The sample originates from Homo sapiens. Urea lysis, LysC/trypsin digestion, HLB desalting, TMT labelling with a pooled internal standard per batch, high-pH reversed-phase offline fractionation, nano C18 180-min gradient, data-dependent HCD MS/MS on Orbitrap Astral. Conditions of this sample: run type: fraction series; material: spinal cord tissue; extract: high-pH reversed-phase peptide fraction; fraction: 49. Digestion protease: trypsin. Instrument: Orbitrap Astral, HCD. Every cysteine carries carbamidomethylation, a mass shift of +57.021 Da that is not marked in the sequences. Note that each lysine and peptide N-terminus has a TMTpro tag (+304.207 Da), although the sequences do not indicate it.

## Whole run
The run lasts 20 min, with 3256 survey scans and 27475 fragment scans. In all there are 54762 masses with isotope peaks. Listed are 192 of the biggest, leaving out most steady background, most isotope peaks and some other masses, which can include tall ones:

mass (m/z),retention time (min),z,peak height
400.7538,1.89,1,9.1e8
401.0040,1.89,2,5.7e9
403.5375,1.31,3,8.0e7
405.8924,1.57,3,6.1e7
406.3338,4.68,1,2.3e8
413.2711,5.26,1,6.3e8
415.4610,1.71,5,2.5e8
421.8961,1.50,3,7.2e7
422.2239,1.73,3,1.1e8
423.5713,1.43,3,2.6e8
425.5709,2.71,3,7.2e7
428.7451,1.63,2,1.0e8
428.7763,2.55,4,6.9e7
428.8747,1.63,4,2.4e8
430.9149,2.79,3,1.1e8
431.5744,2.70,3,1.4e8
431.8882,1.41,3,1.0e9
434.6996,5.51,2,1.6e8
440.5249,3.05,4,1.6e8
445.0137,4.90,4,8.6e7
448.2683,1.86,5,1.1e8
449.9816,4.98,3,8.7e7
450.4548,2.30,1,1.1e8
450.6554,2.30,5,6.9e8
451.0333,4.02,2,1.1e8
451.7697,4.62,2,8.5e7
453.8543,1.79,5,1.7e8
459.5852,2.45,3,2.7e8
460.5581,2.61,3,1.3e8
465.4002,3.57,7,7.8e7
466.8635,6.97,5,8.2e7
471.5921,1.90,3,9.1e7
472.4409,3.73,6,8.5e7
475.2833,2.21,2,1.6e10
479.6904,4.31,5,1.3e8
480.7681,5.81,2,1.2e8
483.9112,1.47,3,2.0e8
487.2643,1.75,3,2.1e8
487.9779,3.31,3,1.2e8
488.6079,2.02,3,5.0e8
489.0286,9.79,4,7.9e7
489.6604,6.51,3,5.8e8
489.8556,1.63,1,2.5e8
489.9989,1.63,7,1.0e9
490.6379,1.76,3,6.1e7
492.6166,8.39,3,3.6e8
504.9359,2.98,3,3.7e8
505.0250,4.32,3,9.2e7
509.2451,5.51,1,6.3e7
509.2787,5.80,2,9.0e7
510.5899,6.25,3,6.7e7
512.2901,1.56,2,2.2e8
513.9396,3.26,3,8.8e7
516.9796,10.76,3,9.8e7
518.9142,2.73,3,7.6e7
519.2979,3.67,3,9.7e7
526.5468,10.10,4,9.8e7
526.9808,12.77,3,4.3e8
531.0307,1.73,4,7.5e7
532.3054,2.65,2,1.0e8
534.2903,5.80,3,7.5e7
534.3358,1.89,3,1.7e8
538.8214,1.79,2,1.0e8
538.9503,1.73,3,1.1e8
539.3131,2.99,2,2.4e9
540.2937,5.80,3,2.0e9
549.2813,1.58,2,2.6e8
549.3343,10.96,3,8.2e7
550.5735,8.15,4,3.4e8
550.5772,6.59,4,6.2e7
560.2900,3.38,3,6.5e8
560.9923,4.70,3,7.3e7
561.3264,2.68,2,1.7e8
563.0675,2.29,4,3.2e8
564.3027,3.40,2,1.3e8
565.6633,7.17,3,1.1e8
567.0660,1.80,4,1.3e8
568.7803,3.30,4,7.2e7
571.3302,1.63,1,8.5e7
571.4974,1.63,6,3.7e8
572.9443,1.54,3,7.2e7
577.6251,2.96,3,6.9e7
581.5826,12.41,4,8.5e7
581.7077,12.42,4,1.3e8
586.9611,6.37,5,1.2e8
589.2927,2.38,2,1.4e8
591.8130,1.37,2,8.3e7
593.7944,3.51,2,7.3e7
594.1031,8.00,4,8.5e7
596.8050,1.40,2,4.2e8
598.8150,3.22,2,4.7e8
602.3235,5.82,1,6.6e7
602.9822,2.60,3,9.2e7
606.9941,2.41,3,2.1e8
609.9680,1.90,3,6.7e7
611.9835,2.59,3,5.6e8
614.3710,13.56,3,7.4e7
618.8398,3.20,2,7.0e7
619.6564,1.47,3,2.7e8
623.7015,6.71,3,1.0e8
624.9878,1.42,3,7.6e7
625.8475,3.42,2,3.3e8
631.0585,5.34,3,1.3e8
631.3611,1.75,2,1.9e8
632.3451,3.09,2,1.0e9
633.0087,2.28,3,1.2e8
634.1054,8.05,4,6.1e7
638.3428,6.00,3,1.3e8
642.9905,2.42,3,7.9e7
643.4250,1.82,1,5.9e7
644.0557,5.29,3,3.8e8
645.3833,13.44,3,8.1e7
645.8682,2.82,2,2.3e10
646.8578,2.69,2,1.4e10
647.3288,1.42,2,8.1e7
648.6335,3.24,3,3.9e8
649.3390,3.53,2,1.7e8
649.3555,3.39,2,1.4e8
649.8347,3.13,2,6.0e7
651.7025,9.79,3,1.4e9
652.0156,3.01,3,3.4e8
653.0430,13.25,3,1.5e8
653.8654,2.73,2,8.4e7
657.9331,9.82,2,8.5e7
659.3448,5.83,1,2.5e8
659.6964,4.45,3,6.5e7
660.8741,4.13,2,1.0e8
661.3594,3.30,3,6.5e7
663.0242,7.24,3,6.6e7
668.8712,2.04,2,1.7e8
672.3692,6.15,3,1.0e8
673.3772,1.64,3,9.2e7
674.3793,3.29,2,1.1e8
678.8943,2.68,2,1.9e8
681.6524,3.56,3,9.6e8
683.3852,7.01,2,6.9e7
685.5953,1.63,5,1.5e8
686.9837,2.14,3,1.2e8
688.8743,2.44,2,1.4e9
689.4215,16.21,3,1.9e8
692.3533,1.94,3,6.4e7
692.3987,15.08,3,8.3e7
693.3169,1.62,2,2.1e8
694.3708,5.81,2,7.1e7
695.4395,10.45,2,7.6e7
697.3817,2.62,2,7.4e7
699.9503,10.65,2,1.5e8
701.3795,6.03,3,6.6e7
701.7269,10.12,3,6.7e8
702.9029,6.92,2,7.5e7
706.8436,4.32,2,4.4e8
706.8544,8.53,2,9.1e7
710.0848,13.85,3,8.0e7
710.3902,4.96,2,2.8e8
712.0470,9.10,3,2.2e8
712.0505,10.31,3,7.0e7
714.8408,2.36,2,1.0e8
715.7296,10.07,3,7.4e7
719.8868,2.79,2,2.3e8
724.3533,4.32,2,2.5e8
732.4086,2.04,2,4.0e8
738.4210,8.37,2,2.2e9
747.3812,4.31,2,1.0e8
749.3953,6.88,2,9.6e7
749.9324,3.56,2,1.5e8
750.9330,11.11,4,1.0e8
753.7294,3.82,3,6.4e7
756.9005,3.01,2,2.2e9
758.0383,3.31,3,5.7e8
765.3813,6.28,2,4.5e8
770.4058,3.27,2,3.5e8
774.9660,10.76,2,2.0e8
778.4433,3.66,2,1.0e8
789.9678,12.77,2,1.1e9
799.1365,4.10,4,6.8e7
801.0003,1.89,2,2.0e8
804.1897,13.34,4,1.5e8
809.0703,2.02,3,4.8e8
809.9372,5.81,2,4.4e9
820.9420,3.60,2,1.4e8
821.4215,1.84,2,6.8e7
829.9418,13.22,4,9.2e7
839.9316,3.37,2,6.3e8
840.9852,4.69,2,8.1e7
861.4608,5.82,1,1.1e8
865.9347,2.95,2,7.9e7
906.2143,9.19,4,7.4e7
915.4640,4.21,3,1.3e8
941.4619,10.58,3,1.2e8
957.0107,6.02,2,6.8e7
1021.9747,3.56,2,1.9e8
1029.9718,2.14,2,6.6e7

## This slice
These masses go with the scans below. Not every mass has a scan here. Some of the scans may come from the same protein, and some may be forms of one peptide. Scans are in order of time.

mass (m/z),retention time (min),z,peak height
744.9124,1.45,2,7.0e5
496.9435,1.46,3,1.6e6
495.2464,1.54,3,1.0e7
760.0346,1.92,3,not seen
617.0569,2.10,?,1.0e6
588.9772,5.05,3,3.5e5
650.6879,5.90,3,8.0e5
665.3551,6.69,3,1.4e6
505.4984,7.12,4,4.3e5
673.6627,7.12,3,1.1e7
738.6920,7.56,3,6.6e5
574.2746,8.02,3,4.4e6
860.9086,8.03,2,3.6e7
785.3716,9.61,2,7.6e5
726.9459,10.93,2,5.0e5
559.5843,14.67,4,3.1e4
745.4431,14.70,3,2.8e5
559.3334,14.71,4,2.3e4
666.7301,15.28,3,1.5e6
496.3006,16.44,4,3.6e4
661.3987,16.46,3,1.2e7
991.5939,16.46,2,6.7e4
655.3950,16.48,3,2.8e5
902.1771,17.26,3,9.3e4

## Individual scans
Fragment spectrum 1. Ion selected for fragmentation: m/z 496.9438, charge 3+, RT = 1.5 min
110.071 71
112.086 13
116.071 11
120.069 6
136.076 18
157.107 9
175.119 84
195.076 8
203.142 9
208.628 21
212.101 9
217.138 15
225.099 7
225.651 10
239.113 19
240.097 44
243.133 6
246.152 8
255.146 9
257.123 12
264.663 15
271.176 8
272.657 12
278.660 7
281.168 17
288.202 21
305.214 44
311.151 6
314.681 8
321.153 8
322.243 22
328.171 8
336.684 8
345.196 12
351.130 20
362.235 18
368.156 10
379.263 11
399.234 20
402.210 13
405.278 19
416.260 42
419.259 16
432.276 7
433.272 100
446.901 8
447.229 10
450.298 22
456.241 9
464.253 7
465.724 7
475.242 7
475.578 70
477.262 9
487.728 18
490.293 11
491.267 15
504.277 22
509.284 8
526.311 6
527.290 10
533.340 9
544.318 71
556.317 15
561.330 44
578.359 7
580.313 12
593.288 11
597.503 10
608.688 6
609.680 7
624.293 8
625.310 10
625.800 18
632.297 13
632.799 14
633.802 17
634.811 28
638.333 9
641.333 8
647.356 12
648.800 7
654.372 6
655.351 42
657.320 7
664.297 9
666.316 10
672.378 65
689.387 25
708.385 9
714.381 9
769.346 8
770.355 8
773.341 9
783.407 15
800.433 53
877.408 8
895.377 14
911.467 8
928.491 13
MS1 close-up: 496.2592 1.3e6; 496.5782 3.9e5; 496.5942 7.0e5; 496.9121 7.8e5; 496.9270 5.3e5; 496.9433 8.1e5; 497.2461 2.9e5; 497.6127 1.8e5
Peptide call: QQQQQQQLR
Certainty: high
Other possibilities: -
Assigned peaks: 175.119 y(1) | 288.202 y(2) | 416.260 y(3) | 544.318 y(4) | 672.378 y(5) | 800.433 y(6) | 928.491 y(7) | 433.272 b(1) | 561.330 b(2) | 689.387 b(3) | 157.107 y(1)-H2O | 271.176 y(2)-NH3 | 399.234 y(3)-NH3 | 526.311 y(4)-H2O | 527.290 y(4)-NH3 | 655.351 y(5)-NH3 | 783.407 y(6)-NH3 | 911.467 y(7)-NH3 | 456.241 y(7)-NH3²⁺ | 405.278 a(1) | 533.340 a(2) | 491.267 p-NH3³⁺ | 112.086 R-NH3 immonium | 305.214 whole tag

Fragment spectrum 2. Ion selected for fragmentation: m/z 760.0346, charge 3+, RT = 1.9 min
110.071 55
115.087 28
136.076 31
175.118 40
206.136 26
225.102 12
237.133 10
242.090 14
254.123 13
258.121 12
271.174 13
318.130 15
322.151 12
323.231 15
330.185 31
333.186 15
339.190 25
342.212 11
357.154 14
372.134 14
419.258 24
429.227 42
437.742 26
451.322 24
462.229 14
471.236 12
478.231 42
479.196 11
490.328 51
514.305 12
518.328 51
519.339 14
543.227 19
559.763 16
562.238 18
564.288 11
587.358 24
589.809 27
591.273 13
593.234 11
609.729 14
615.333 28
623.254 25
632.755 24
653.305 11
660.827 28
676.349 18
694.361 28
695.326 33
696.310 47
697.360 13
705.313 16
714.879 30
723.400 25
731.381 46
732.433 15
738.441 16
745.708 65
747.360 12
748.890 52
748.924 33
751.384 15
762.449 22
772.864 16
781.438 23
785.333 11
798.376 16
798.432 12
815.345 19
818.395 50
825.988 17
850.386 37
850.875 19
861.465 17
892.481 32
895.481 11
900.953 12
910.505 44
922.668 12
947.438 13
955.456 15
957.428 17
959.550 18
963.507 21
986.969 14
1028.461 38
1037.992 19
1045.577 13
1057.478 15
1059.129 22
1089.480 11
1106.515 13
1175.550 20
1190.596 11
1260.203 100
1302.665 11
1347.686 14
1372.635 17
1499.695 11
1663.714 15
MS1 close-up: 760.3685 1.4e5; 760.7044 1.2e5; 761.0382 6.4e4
Peptide call: NVPN(deam)CGRGYHLNEEGTR
Certainty: fairly high
Other possibilities: -
Assigned peaks: 175.118 y(1) | 333.186 y(3) | 462.229 y(4) | 591.273 y(5) | 705.313 y(6) | 818.395 y(7) | 955.456 y(8) | 478.231 y(8)²⁺ | 559.763 y(9)²⁺ | 1175.550 y(10) | 1663.714 y(14) | 419.258 b(1) | 518.328 b(2) | 490.328 a(2) | 471.236 GYHL internal | 110.071 H immonium | 136.076 Y immonium

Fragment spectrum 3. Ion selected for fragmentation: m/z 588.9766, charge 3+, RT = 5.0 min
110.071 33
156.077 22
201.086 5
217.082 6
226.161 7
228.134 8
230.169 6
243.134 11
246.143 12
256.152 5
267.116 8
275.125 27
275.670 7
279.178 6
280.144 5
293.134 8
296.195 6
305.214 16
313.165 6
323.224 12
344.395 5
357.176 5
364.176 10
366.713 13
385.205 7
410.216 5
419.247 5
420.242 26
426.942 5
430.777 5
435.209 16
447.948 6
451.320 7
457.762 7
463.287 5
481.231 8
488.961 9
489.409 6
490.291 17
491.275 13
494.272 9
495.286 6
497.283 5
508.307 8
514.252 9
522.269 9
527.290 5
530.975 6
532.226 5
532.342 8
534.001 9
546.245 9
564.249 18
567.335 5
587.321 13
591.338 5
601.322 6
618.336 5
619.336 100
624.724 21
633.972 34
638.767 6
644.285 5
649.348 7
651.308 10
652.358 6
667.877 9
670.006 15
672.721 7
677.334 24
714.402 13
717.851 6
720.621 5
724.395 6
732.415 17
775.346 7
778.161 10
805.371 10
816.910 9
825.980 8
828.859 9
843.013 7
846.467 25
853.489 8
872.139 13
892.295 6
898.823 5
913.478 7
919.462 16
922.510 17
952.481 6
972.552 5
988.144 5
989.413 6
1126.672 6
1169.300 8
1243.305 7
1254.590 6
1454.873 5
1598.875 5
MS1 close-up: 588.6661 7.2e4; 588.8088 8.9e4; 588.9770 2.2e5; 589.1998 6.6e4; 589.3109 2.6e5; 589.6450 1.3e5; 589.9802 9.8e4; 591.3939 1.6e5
Peptide call: N(deam)AQLNIELEAAHH
Certainty: high
Other possibilities: -
Assigned peaks: 156.077 y(1) | 293.134 y(2) | 364.176 y(3) | 435.209 y(4) | 564.249 y(5) | 677.334 y(6) | 919.462 y(8) | 420.242 b(1) | 491.275 b(2) | 619.336 b(3) | 732.415 b(4) | 846.467 b(5) | 275.125 y(2)-H2O | 546.245 y(5)-H2O | 601.322 b(3)-H2O | 714.402 b(4)-H2O | 463.287 a(2) | 591.338 a(3) | 357.176 NIE internal | 385.205 LEAA internal | 110.071 H immonium | 305.214 whole tag

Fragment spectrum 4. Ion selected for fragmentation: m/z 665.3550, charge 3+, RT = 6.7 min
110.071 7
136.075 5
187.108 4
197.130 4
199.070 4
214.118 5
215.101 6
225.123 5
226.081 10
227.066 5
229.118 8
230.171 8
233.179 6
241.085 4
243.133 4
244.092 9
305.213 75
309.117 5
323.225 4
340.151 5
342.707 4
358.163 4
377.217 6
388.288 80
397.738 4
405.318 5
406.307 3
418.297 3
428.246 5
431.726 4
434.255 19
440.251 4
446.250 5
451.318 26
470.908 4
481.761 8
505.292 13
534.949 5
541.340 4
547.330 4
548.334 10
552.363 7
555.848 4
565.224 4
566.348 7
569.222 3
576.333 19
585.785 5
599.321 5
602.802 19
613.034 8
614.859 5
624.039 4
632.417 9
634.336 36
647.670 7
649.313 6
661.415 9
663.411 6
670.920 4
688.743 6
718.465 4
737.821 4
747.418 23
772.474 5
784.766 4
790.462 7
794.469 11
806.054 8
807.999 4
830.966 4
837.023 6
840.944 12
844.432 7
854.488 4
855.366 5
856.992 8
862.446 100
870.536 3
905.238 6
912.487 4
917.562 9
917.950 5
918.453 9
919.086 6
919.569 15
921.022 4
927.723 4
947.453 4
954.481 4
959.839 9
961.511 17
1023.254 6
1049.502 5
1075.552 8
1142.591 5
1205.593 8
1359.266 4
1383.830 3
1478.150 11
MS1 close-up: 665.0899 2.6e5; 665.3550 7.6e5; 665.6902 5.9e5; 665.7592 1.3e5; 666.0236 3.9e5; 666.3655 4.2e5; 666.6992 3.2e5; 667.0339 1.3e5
Peptide call: EAELDVNEELD(-h2o)K
Certainty: medium
Other possibilities: EAELDVNEE(-h2o)LDK - very low
Assigned peaks (best match): 451.318 y(1) | 548.334 y(2) | 661.415 y(3) | 790.462 y(4) | 434.255 b(1) | 505.292 b(2) | 634.336 b(3) | 747.418 b(4) | 862.446 b(5) | 961.511 b(6) | 1075.552 b(7) | 844.432 b(5)-H2O | 340.151 ELD(-h2o) internal | 305.213 whole tag

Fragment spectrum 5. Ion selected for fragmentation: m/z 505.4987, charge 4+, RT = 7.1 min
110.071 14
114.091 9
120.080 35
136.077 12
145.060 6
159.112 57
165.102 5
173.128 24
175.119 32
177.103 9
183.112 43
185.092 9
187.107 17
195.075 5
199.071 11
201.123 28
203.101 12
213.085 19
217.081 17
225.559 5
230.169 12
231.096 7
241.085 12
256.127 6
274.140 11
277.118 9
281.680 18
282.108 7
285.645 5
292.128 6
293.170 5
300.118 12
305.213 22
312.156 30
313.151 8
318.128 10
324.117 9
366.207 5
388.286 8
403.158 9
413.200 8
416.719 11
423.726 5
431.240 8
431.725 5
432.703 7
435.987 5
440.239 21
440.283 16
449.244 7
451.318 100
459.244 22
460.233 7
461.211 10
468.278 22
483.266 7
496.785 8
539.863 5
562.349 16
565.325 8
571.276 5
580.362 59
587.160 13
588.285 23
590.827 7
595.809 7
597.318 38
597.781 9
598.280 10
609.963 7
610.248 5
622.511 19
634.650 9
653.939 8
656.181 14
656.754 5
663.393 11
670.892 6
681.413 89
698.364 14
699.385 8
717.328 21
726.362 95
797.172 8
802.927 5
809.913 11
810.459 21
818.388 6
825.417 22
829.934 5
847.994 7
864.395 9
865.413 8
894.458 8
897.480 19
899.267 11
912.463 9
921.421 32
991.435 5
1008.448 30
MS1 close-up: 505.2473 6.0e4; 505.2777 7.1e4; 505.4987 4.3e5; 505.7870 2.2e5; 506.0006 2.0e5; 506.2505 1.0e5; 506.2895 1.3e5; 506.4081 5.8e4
Peptide call: YEEVSVSGFEEFHR
Certainty: high
Other possibilities: -
Assigned peaks: 175.119 y(1) | 459.244 y(3) | 588.285 y(4) | 717.328 y(5) | 864.395 y(6) | 432.703 y(6)²⁺ | 921.421 y(7) | 461.211 y(7)²⁺ | 1008.448 y(8) | 597.781 y(10)²⁺ | 468.278 b(1) | 597.318 b(2) | 726.362 b(3) | 825.417 b(4) | 912.463 b(5) | 285.645 y(4)-H2O²⁺ | 991.435 y(8)-NH3 | 894.458 b(5)-H2O | 440.283 a(1) | 698.364 a(3) | 256.127 SVS-H2O internal | 274.140 SVS internal | 292.128 SGF internal | 110.071 H immonium | 120.080 F immonium | 136.077 Y immonium | 305.213 whole tag | 598.280 y(10)²⁺ isotope

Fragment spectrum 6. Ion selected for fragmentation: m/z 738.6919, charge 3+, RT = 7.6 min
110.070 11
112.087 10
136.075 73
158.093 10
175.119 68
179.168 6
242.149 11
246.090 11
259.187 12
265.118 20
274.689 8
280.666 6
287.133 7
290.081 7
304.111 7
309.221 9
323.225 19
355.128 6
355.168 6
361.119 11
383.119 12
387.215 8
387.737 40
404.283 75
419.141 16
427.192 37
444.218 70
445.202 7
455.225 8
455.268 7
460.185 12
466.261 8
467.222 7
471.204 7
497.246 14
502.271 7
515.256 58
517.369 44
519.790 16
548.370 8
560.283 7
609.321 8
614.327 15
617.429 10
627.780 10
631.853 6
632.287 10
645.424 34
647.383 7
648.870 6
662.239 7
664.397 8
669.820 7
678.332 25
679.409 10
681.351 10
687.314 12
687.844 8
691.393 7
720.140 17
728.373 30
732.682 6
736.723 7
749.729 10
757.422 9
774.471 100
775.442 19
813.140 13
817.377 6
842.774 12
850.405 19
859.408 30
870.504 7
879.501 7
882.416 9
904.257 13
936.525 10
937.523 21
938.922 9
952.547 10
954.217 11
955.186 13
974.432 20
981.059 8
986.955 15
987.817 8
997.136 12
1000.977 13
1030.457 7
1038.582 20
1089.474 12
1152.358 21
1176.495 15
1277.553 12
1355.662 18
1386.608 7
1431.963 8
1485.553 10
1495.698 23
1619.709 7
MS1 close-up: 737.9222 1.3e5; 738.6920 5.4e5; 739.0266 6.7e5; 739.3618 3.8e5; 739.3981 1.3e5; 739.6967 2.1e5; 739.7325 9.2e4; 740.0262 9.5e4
Peptide call: VLQEYTSDDMNVAPGDR
Certainty: high
Other possibilities: -
Assigned peaks: 175.119 y(1) | 444.218 y(4) | 515.256 y(5) | 614.327 y(6) | 728.373 y(7) | 859.408 y(8) | 974.432 y(9) | 1089.474 y(10) | 1176.495 y(11) | 1277.553 y(12) | 404.283 b(1) | 517.369 b(2) | 645.424 b(3) | 774.471 b(4) | 937.523 b(5) | 1038.582 b(6) | 1355.662 b(9) | 158.093 y(1)-NH3 | 427.192 y(4)-NH3 | 497.246 y(5)-H2O | 617.429 a(3) | 732.682 p-H2O³⁺ | 242.149 LQ internal | 246.090 MN internal | 265.118 YT internal | 361.119 DMN internal | 419.141 TSDD internal | 460.185 DMNV internal | 112.087 R-NH3 immonium | 136.075 Y immonium

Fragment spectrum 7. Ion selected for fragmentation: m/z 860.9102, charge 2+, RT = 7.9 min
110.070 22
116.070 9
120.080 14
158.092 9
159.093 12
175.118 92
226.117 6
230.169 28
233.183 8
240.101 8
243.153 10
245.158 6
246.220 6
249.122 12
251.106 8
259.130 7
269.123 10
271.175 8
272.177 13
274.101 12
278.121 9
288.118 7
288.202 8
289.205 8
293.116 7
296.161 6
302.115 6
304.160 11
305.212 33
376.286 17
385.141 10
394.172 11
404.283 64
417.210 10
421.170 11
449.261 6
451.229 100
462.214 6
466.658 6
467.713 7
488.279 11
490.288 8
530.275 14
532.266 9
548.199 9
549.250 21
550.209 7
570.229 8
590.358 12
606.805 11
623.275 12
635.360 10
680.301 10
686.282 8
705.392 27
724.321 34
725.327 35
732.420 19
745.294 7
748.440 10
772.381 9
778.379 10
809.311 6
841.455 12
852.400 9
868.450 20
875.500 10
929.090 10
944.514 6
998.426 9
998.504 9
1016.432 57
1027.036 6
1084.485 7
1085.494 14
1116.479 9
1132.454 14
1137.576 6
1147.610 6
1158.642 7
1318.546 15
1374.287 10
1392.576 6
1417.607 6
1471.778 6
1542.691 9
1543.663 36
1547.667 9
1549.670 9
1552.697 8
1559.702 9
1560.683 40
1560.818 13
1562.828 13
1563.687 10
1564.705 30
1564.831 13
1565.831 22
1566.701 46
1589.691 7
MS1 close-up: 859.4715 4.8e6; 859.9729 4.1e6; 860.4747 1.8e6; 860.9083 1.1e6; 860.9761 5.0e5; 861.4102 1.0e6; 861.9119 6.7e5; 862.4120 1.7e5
Peptide call: VWDYETGDFER
Certainty: high
Other possibilities: -
Assigned peaks: 175.118 y(1) | 304.160 y(2) | 451.229 y(3) | 623.275 y(5) | 724.321 y(6) | 1016.432 y(8) | 404.283 b(1) | 590.358 b(2) | 705.392 b(3) | 868.450 b(4) | 158.092 y(1)-NH3 | 998.426 y(8)-H2O | 376.286 a(1) | 852.400 p-NH3²⁺ | 274.101 TGD internal | 288.118 ETG internal | 421.170 TGDF internal | 120.080 F immonium | 159.093 W immonium | 305.212 whole tag

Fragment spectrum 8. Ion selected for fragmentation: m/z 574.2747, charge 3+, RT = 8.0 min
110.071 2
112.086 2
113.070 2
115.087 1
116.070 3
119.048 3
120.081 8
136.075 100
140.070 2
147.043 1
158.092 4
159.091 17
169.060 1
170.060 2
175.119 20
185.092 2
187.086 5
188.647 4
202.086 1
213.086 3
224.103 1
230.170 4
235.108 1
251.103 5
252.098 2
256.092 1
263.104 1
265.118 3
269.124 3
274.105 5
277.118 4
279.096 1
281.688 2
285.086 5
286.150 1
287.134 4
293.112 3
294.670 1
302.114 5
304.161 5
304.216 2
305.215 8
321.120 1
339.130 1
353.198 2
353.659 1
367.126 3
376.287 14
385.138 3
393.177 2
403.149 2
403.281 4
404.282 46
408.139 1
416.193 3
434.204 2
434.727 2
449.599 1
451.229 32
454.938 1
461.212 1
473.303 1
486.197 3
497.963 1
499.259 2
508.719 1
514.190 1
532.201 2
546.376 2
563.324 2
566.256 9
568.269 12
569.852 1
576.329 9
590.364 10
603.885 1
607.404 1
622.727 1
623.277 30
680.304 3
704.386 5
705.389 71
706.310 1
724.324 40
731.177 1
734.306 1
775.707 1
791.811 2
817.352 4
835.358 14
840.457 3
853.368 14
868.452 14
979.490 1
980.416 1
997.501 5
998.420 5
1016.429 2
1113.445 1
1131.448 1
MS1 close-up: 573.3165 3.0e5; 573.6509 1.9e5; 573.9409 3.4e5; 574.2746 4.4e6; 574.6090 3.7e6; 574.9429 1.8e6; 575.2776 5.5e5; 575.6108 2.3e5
Same neutral mass as scan 7, at another charge and at about the same time. Recurring here: scan 7's b(3), b(4), y(1), y(2), y(3), y(5), y(6) and y(8).
Peptide call: VWDYETGDFER
Certainty: high
Other possibilities: -
Assigned peaks: 175.119 y(1) | 304.161 y(2) | 451.229 y(3) | 566.256 y(4) | 623.277 y(5) | 724.324 y(6) | 853.368 y(7) | 1016.429 y(8) | 508.719 y(8)²⁺ | 1131.448 y(9) | 404.282 b(1) | 590.364 b(2) | 705.389 b(3) | 868.452 b(4) | 997.501 b(5) | 158.092 y(1)-NH3 | 286.150 y(2)-H2O | 287.134 y(2)-NH3 | 434.204 y(3)-NH3 | 706.310 y(6)-H2O | 353.659 y(6)-H2O²⁺ | 835.358 y(7)-H2O | 998.420 y(8)-H2O | 1113.445 y(9)-H2O | 979.490 b(5)-H2O | 376.287 a(1) | 840.457 a(4) | 568.269 p-H2O³⁺ | 235.108 DF-CO internal | 251.103 DY-CO internal | 256.092 TGD-H2O internal | 263.104 DF internal | 265.118 YE-CO internal | 274.105 TGD internal | 277.118 FE internal | 279.096 DY internal | 293.112 YE internal | 302.114 WD internal | 408.139 DYE internal | 112.086 R-NH3 immonium | 120.081 F immonium | 136.075 Y immonium | 159.091 W immonium | 305.215 whole tag

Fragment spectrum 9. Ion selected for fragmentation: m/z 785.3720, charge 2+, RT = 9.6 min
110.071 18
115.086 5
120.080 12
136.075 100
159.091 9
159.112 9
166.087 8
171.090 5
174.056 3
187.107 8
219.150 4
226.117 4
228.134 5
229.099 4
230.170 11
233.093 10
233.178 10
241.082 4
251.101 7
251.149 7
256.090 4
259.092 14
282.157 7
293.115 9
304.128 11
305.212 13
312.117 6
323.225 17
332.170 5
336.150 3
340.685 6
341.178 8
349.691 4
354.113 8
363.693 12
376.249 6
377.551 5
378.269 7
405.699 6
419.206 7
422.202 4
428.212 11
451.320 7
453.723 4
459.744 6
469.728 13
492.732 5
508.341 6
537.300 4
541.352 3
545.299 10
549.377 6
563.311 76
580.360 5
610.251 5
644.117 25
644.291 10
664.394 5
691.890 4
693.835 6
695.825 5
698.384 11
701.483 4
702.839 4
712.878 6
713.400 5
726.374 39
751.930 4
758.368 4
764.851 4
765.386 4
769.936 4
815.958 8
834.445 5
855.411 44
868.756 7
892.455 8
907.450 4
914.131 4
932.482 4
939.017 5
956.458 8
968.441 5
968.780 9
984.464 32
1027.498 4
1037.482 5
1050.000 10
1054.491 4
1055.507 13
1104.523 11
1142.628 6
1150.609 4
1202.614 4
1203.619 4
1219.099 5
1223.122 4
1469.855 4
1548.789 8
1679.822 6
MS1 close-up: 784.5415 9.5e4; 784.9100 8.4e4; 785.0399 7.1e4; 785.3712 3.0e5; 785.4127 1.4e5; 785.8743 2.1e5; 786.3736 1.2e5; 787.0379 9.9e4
Peptide call: SNGYEEAYSVF
Certainty: high
Other possibilities: -
Assigned peaks: 166.087 y(1) | 563.311 b(3) | 726.374 b(4) | 855.411 b(5) | 984.464 b(6) | 1055.507 b(7) | 545.299 b(3)-H2O | 1037.482 b(7)-H2O | 698.384 a(4) | 1027.498 a(7) | 120.080 F immonium | 136.075 Y immonium | 305.212 whole tag

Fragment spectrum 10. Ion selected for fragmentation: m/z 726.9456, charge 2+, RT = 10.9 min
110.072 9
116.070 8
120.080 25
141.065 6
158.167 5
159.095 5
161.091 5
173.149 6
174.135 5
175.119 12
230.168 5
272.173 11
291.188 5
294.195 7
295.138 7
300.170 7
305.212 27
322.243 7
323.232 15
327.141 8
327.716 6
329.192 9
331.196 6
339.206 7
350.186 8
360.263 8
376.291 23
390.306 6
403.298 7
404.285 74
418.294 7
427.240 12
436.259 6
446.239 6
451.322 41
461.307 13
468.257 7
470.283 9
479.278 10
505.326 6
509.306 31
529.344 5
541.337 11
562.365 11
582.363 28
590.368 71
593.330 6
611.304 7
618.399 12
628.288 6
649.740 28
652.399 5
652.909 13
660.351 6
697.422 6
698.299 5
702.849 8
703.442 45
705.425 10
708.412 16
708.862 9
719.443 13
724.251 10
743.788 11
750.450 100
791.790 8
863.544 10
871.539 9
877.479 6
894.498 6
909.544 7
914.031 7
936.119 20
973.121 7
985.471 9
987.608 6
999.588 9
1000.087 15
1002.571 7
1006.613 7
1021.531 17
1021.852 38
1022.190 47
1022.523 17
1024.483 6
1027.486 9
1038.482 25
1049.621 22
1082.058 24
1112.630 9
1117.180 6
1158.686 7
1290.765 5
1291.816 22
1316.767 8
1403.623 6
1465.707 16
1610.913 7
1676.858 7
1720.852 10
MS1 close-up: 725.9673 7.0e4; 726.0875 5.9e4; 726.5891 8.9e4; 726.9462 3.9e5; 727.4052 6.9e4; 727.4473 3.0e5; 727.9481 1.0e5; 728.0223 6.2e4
Peptide call: VWLPAMK
Certainty: fairly high
Other possibilities: -
Assigned peaks: 451.322 y(1) | 582.363 y(2) | 750.450 y(4) | 863.544 y(5) | 1049.621 y(6) | 404.285 b(1) | 590.368 b(2) | 703.442 b(3) | 871.539 b(5) | 1002.571 b(6) | 376.291 a(1) | 562.365 a(2)

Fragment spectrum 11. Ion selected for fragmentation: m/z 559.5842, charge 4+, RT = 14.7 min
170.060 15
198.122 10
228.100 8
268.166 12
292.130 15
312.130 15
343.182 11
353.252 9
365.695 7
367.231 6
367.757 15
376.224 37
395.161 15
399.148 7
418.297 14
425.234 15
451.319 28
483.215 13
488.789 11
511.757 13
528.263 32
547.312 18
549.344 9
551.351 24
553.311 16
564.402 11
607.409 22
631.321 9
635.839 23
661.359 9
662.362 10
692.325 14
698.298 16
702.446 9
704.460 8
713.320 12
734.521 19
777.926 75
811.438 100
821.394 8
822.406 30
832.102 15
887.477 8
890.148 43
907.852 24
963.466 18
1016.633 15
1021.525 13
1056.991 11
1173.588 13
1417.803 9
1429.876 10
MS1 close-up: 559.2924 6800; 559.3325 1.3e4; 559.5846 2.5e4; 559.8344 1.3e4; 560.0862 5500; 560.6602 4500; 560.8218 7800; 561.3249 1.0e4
Peptide call: NAGNCLSPAVIVGLLK isolated at M+1
Certainty: fairly high
Other possibilities: -
Assigned peaks: 451.319 y(1) | 564.402 y(2) | 734.521 y(4) | 367.757 y(4)²⁺ | 607.409 y(9)²⁺ | 547.312 b(3) | 661.359 b(4) | 821.394 b(5) | 1021.525 b(7) | 662.362 b(4) isotope

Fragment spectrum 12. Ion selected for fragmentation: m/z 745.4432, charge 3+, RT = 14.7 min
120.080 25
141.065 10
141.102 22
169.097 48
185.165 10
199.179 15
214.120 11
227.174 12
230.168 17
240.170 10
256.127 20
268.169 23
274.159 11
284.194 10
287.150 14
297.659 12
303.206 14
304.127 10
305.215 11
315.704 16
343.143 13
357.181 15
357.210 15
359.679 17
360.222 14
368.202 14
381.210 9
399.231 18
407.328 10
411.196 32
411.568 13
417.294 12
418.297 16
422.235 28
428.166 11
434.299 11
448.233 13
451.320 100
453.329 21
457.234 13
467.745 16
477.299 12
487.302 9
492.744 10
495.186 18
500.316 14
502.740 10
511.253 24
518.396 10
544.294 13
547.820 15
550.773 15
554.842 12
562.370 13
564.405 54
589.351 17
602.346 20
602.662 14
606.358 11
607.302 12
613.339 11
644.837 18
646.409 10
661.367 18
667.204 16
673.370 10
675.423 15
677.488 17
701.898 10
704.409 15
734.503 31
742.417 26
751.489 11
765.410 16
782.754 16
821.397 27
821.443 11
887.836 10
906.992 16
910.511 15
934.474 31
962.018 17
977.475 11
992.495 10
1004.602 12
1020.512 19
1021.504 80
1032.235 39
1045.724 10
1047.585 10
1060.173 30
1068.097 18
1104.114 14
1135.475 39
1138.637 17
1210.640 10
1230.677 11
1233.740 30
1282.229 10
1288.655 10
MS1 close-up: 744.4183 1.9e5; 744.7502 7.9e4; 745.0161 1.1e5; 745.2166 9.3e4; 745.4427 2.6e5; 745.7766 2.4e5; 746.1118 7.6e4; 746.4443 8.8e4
Peptide call: NAGNCLSPAVIVGLLK
Certainty: high
Other possibilities: -
Assigned peaks: 451.320 y(1) | 564.405 y(2) | 677.488 y(3) | 734.503 y(4) | 417.294 y(5)²⁺ | 1045.724 y(7) | 661.367 b(4) | 821.397 b(5) | 934.474 b(6) | 1021.504 b(7) | 1288.655 b(10) | 434.299 y(1)-NH3 | 256.127 SPA internal | 305.215 whole tag

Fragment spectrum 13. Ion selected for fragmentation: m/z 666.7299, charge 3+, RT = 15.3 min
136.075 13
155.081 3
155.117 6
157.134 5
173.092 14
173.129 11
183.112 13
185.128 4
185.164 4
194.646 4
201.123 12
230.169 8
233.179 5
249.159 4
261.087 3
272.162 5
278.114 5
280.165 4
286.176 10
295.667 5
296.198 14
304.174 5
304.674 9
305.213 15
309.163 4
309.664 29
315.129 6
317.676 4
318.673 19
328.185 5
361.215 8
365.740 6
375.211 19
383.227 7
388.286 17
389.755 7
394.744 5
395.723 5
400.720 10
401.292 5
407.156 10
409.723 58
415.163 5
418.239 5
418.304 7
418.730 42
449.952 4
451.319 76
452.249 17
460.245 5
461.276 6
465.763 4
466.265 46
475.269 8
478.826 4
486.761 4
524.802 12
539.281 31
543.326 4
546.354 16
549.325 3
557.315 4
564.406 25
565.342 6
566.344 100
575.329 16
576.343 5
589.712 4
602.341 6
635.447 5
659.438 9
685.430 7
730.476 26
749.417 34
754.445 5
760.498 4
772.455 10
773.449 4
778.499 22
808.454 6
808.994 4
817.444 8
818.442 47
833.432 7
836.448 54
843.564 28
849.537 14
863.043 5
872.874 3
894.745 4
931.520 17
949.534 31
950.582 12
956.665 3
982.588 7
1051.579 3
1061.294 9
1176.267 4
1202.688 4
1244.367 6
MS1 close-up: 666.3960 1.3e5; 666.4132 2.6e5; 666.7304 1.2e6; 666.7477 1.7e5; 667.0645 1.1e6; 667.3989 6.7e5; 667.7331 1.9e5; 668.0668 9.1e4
Peptide call: M(ox)SPLSIVTALVDK
Certainty: high
Other possibilities: -
Assigned peaks: 451.319 y(1) | 566.344 y(2) | 778.499 y(4) | 389.755 y(4)²⁺ | 849.537 y(5) | 950.582 y(6) | 452.249 b(1) | 539.281 b(2) | 749.417 b(4) | 836.448 b(5) | 949.534 b(6) | 549.325 y(2)-NH3 | 772.455 b(5)-CH4SO | 818.442 b(5)-H2O | 931.520 b(6)-H2O | 808.454 a(5) | 272.162 VTA internal | 286.176 TAL internal | 328.185 LVD internal | 305.213 whole tag

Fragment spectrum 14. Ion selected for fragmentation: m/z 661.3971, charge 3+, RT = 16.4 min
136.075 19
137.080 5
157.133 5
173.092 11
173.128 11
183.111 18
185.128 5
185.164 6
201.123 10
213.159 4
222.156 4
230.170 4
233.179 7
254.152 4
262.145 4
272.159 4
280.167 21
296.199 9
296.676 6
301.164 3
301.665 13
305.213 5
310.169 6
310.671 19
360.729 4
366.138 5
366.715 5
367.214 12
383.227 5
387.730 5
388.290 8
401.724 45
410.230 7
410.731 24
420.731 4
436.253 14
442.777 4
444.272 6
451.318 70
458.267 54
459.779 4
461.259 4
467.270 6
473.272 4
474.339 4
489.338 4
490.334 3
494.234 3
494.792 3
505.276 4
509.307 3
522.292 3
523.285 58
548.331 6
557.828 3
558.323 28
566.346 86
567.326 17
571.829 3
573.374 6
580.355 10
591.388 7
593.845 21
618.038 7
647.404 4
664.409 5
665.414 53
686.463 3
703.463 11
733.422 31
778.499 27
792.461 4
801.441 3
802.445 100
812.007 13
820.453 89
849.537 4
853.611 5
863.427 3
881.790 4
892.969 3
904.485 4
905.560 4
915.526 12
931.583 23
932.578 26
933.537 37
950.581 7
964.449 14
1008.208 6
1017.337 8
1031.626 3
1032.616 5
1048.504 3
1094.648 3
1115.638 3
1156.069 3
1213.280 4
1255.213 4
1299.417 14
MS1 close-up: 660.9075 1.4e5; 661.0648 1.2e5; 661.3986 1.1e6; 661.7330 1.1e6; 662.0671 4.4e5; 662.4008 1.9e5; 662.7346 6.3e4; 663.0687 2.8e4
Compared with scan 13, this peptide measures about 16.00 Da lighter. Recurring here: that scan's y(1), y(2), y(4), y(5) and y(6). Shifted by that mass: scan 13's b(1) to 436.253, b(2) to 523.285, b(4) to 733.422, b(5) to 820.453, b(6) to 933.537.
Peptide call: MSPLSIVTALVDK
Certainty: high
Other possibilities: -
Assigned peaks: 451.318 y(1) | 566.346 y(2) | 665.414 y(3) | 778.499 y(4) | 849.537 y(5) | 950.581 y(6) | 436.253 b(1) | 523.285 b(2) | 733.422 b(4) | 820.453 b(5) | 933.537 b(6) | 548.331 y(2)-H2O | 647.404 y(3)-H2O | 932.578 y(6)-H2O | 505.276 b(2)-H2O | 802.445 b(5)-H2O | 915.526 b(6)-H2O | 1115.638 b(8)-H2O | 792.461 a(5) | 157.133 AL-CO internal | 173.092 TA internal | 173.128 LS-CO internal | 183.111 LS-H2O internal | 185.128 AL internal | 185.164 IV-CO internal | 201.123 LS internal | 213.159 IV internal | 272.159 VTA internal | 305.213 whole tag

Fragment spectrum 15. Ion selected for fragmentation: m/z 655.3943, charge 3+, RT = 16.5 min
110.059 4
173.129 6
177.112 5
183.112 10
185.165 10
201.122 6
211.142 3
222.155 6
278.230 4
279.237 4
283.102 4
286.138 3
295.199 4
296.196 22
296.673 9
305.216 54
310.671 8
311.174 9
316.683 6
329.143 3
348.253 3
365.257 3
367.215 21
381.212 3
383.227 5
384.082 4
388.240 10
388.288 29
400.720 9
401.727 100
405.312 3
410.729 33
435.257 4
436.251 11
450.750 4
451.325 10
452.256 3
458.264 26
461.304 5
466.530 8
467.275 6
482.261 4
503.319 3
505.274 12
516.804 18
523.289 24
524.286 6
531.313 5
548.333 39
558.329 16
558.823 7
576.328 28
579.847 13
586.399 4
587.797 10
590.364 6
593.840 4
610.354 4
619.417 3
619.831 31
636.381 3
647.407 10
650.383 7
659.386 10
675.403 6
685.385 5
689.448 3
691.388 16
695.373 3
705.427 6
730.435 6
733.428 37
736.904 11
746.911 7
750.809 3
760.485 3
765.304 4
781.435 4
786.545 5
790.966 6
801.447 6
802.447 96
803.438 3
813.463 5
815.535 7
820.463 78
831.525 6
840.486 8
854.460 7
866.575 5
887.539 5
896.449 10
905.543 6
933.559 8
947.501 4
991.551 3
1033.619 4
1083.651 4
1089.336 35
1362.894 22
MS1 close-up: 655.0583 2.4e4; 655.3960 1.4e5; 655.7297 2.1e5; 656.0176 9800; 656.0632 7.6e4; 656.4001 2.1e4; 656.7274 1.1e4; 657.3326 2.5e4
Against scan 14, this peptide measures about 18.01 Da lighter. Recurring here: scan 14's b(1), b(2), b(4), b(5) and y(1). Shifted by that mass: that scan's y(2) to 548.333, y(3) to 647.407, y(4) to 760.485, y(5) to 831.525.
Peptide call: MSPLSIVTALVD(-h2o)K
Certainty: fairly high
Other possibilities: -
Assigned peaks: 451.325 y(1) | 548.333 y(2) | 647.407 y(3) | 760.485 y(4) | 831.525 y(5) | 436.251 b(1) | 523.289 b(2) | 733.428 b(4) | 820.463 b(5) | 531.313 y(2)-NH3 | 505.274 b(2)-H2O | 802.447 b(5)-H2O | 705.427 a(4) | 381.212 ALVD(-h2o) internal | 305.216 whole tag

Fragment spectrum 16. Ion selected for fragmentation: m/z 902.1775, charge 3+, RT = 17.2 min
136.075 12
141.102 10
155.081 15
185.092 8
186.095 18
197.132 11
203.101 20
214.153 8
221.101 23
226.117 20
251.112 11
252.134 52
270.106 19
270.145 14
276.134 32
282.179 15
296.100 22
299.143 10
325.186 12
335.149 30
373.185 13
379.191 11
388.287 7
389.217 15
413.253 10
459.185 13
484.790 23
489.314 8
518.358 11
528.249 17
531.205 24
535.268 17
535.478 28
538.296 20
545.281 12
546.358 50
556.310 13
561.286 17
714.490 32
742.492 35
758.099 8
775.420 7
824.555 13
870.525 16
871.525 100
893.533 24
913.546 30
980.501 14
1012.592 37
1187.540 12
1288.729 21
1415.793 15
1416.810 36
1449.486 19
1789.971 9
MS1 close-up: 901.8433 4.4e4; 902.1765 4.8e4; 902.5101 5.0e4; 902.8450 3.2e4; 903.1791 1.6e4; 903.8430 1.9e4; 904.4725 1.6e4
Peptide call: AGLPVEPATFQLYVPALSALWR isolated at M+1
Certainty: fairly high
Other possibilities: -
Assigned peaks: 913.546 y(8) | 1012.592 y(9) | 1288.729 y(11) | 1416.810 y(12) | 546.358 b(3) | 742.492 b(5) | 871.525 b(6) | 1415.793 b(11) | 518.358 a(3) | 714.490 a(5) | 252.134 PAT-H2O internal | 270.145 PAT internal | 136.075 Y immonium

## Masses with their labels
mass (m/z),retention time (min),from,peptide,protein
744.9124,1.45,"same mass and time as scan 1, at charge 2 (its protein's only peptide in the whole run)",QQQQQQQLR,TIMM10B (or a close relative) (rests on one peptide)
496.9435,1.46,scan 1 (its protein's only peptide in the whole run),QQQQQQQLR,TIMM10B (or a close relative) (rests on one peptide)
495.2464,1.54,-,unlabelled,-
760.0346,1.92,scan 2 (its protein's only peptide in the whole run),NVPN(deam)CGRGYHLNEEGTR,FBLN1 (rests on one peptide)
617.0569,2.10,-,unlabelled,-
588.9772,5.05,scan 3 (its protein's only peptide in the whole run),N(deam)AQLNIELEAAHH,NAMPT (rests on one peptide)
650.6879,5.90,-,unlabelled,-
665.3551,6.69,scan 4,EAELDVNEELD(-h2o)K (site uncertain),PAFAH1B1
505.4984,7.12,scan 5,YEEVSVSGFEEFHR,TXNDC17
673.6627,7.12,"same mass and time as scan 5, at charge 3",YEEVSVSGFEEFHR,TXNDC17
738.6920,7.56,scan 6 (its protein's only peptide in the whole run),VLQEYTSDDMNVAPGDR,ARFGEF2 (rests on one peptide)
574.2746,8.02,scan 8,VWDYETGDFER,PAFAH1B1
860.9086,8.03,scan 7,VWDYETGDFER,PAFAH1B1
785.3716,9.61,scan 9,SNGYEEAYSVF,PAFAH1B1
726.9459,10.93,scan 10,VWLPAMK,AP1B1
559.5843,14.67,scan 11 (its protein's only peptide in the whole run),NAGNCLSPAVIVGLLK isolated at M+1,PHGDH (rests on one peptide)
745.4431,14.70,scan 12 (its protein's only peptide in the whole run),NAGNCLSPAVIVGLLK,PHGDH (rests on one peptide)
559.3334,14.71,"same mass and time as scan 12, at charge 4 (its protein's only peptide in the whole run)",NAGNCLSPAVIVGLLK,PHGDH (rests on one peptide)
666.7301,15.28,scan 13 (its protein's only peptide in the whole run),M(ox)SPLSIVTALVDK,ACOT9 (rests on one peptide)
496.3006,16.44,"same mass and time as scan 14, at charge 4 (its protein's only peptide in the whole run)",MSPLSIVTALVDK,ACOT9 (rests on one peptide)
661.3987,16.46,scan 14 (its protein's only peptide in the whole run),MSPLSIVTALVDK,ACOT9 (rests on one peptide)
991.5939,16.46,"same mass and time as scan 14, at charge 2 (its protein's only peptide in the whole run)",MSPLSIVTALVDK,ACOT9 (rests on one peptide)
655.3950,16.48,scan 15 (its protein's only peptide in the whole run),MSPLSIVTALVD(-h2o)K,ACOT9 (rests on one peptide)
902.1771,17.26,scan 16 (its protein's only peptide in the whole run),AGLPVEPATFQLYVPALSALWR isolated at M+1,GNA12 (rests on one peptide)

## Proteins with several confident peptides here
- Scans 4, 7, 8 and 9: 3 peptides of Platelet-activating factor acetylhydrolase IB subunit beta (PAFAH1B1, P43034). These scans cover residues 21-31, 34-45 and 134-144 of its 410 residues.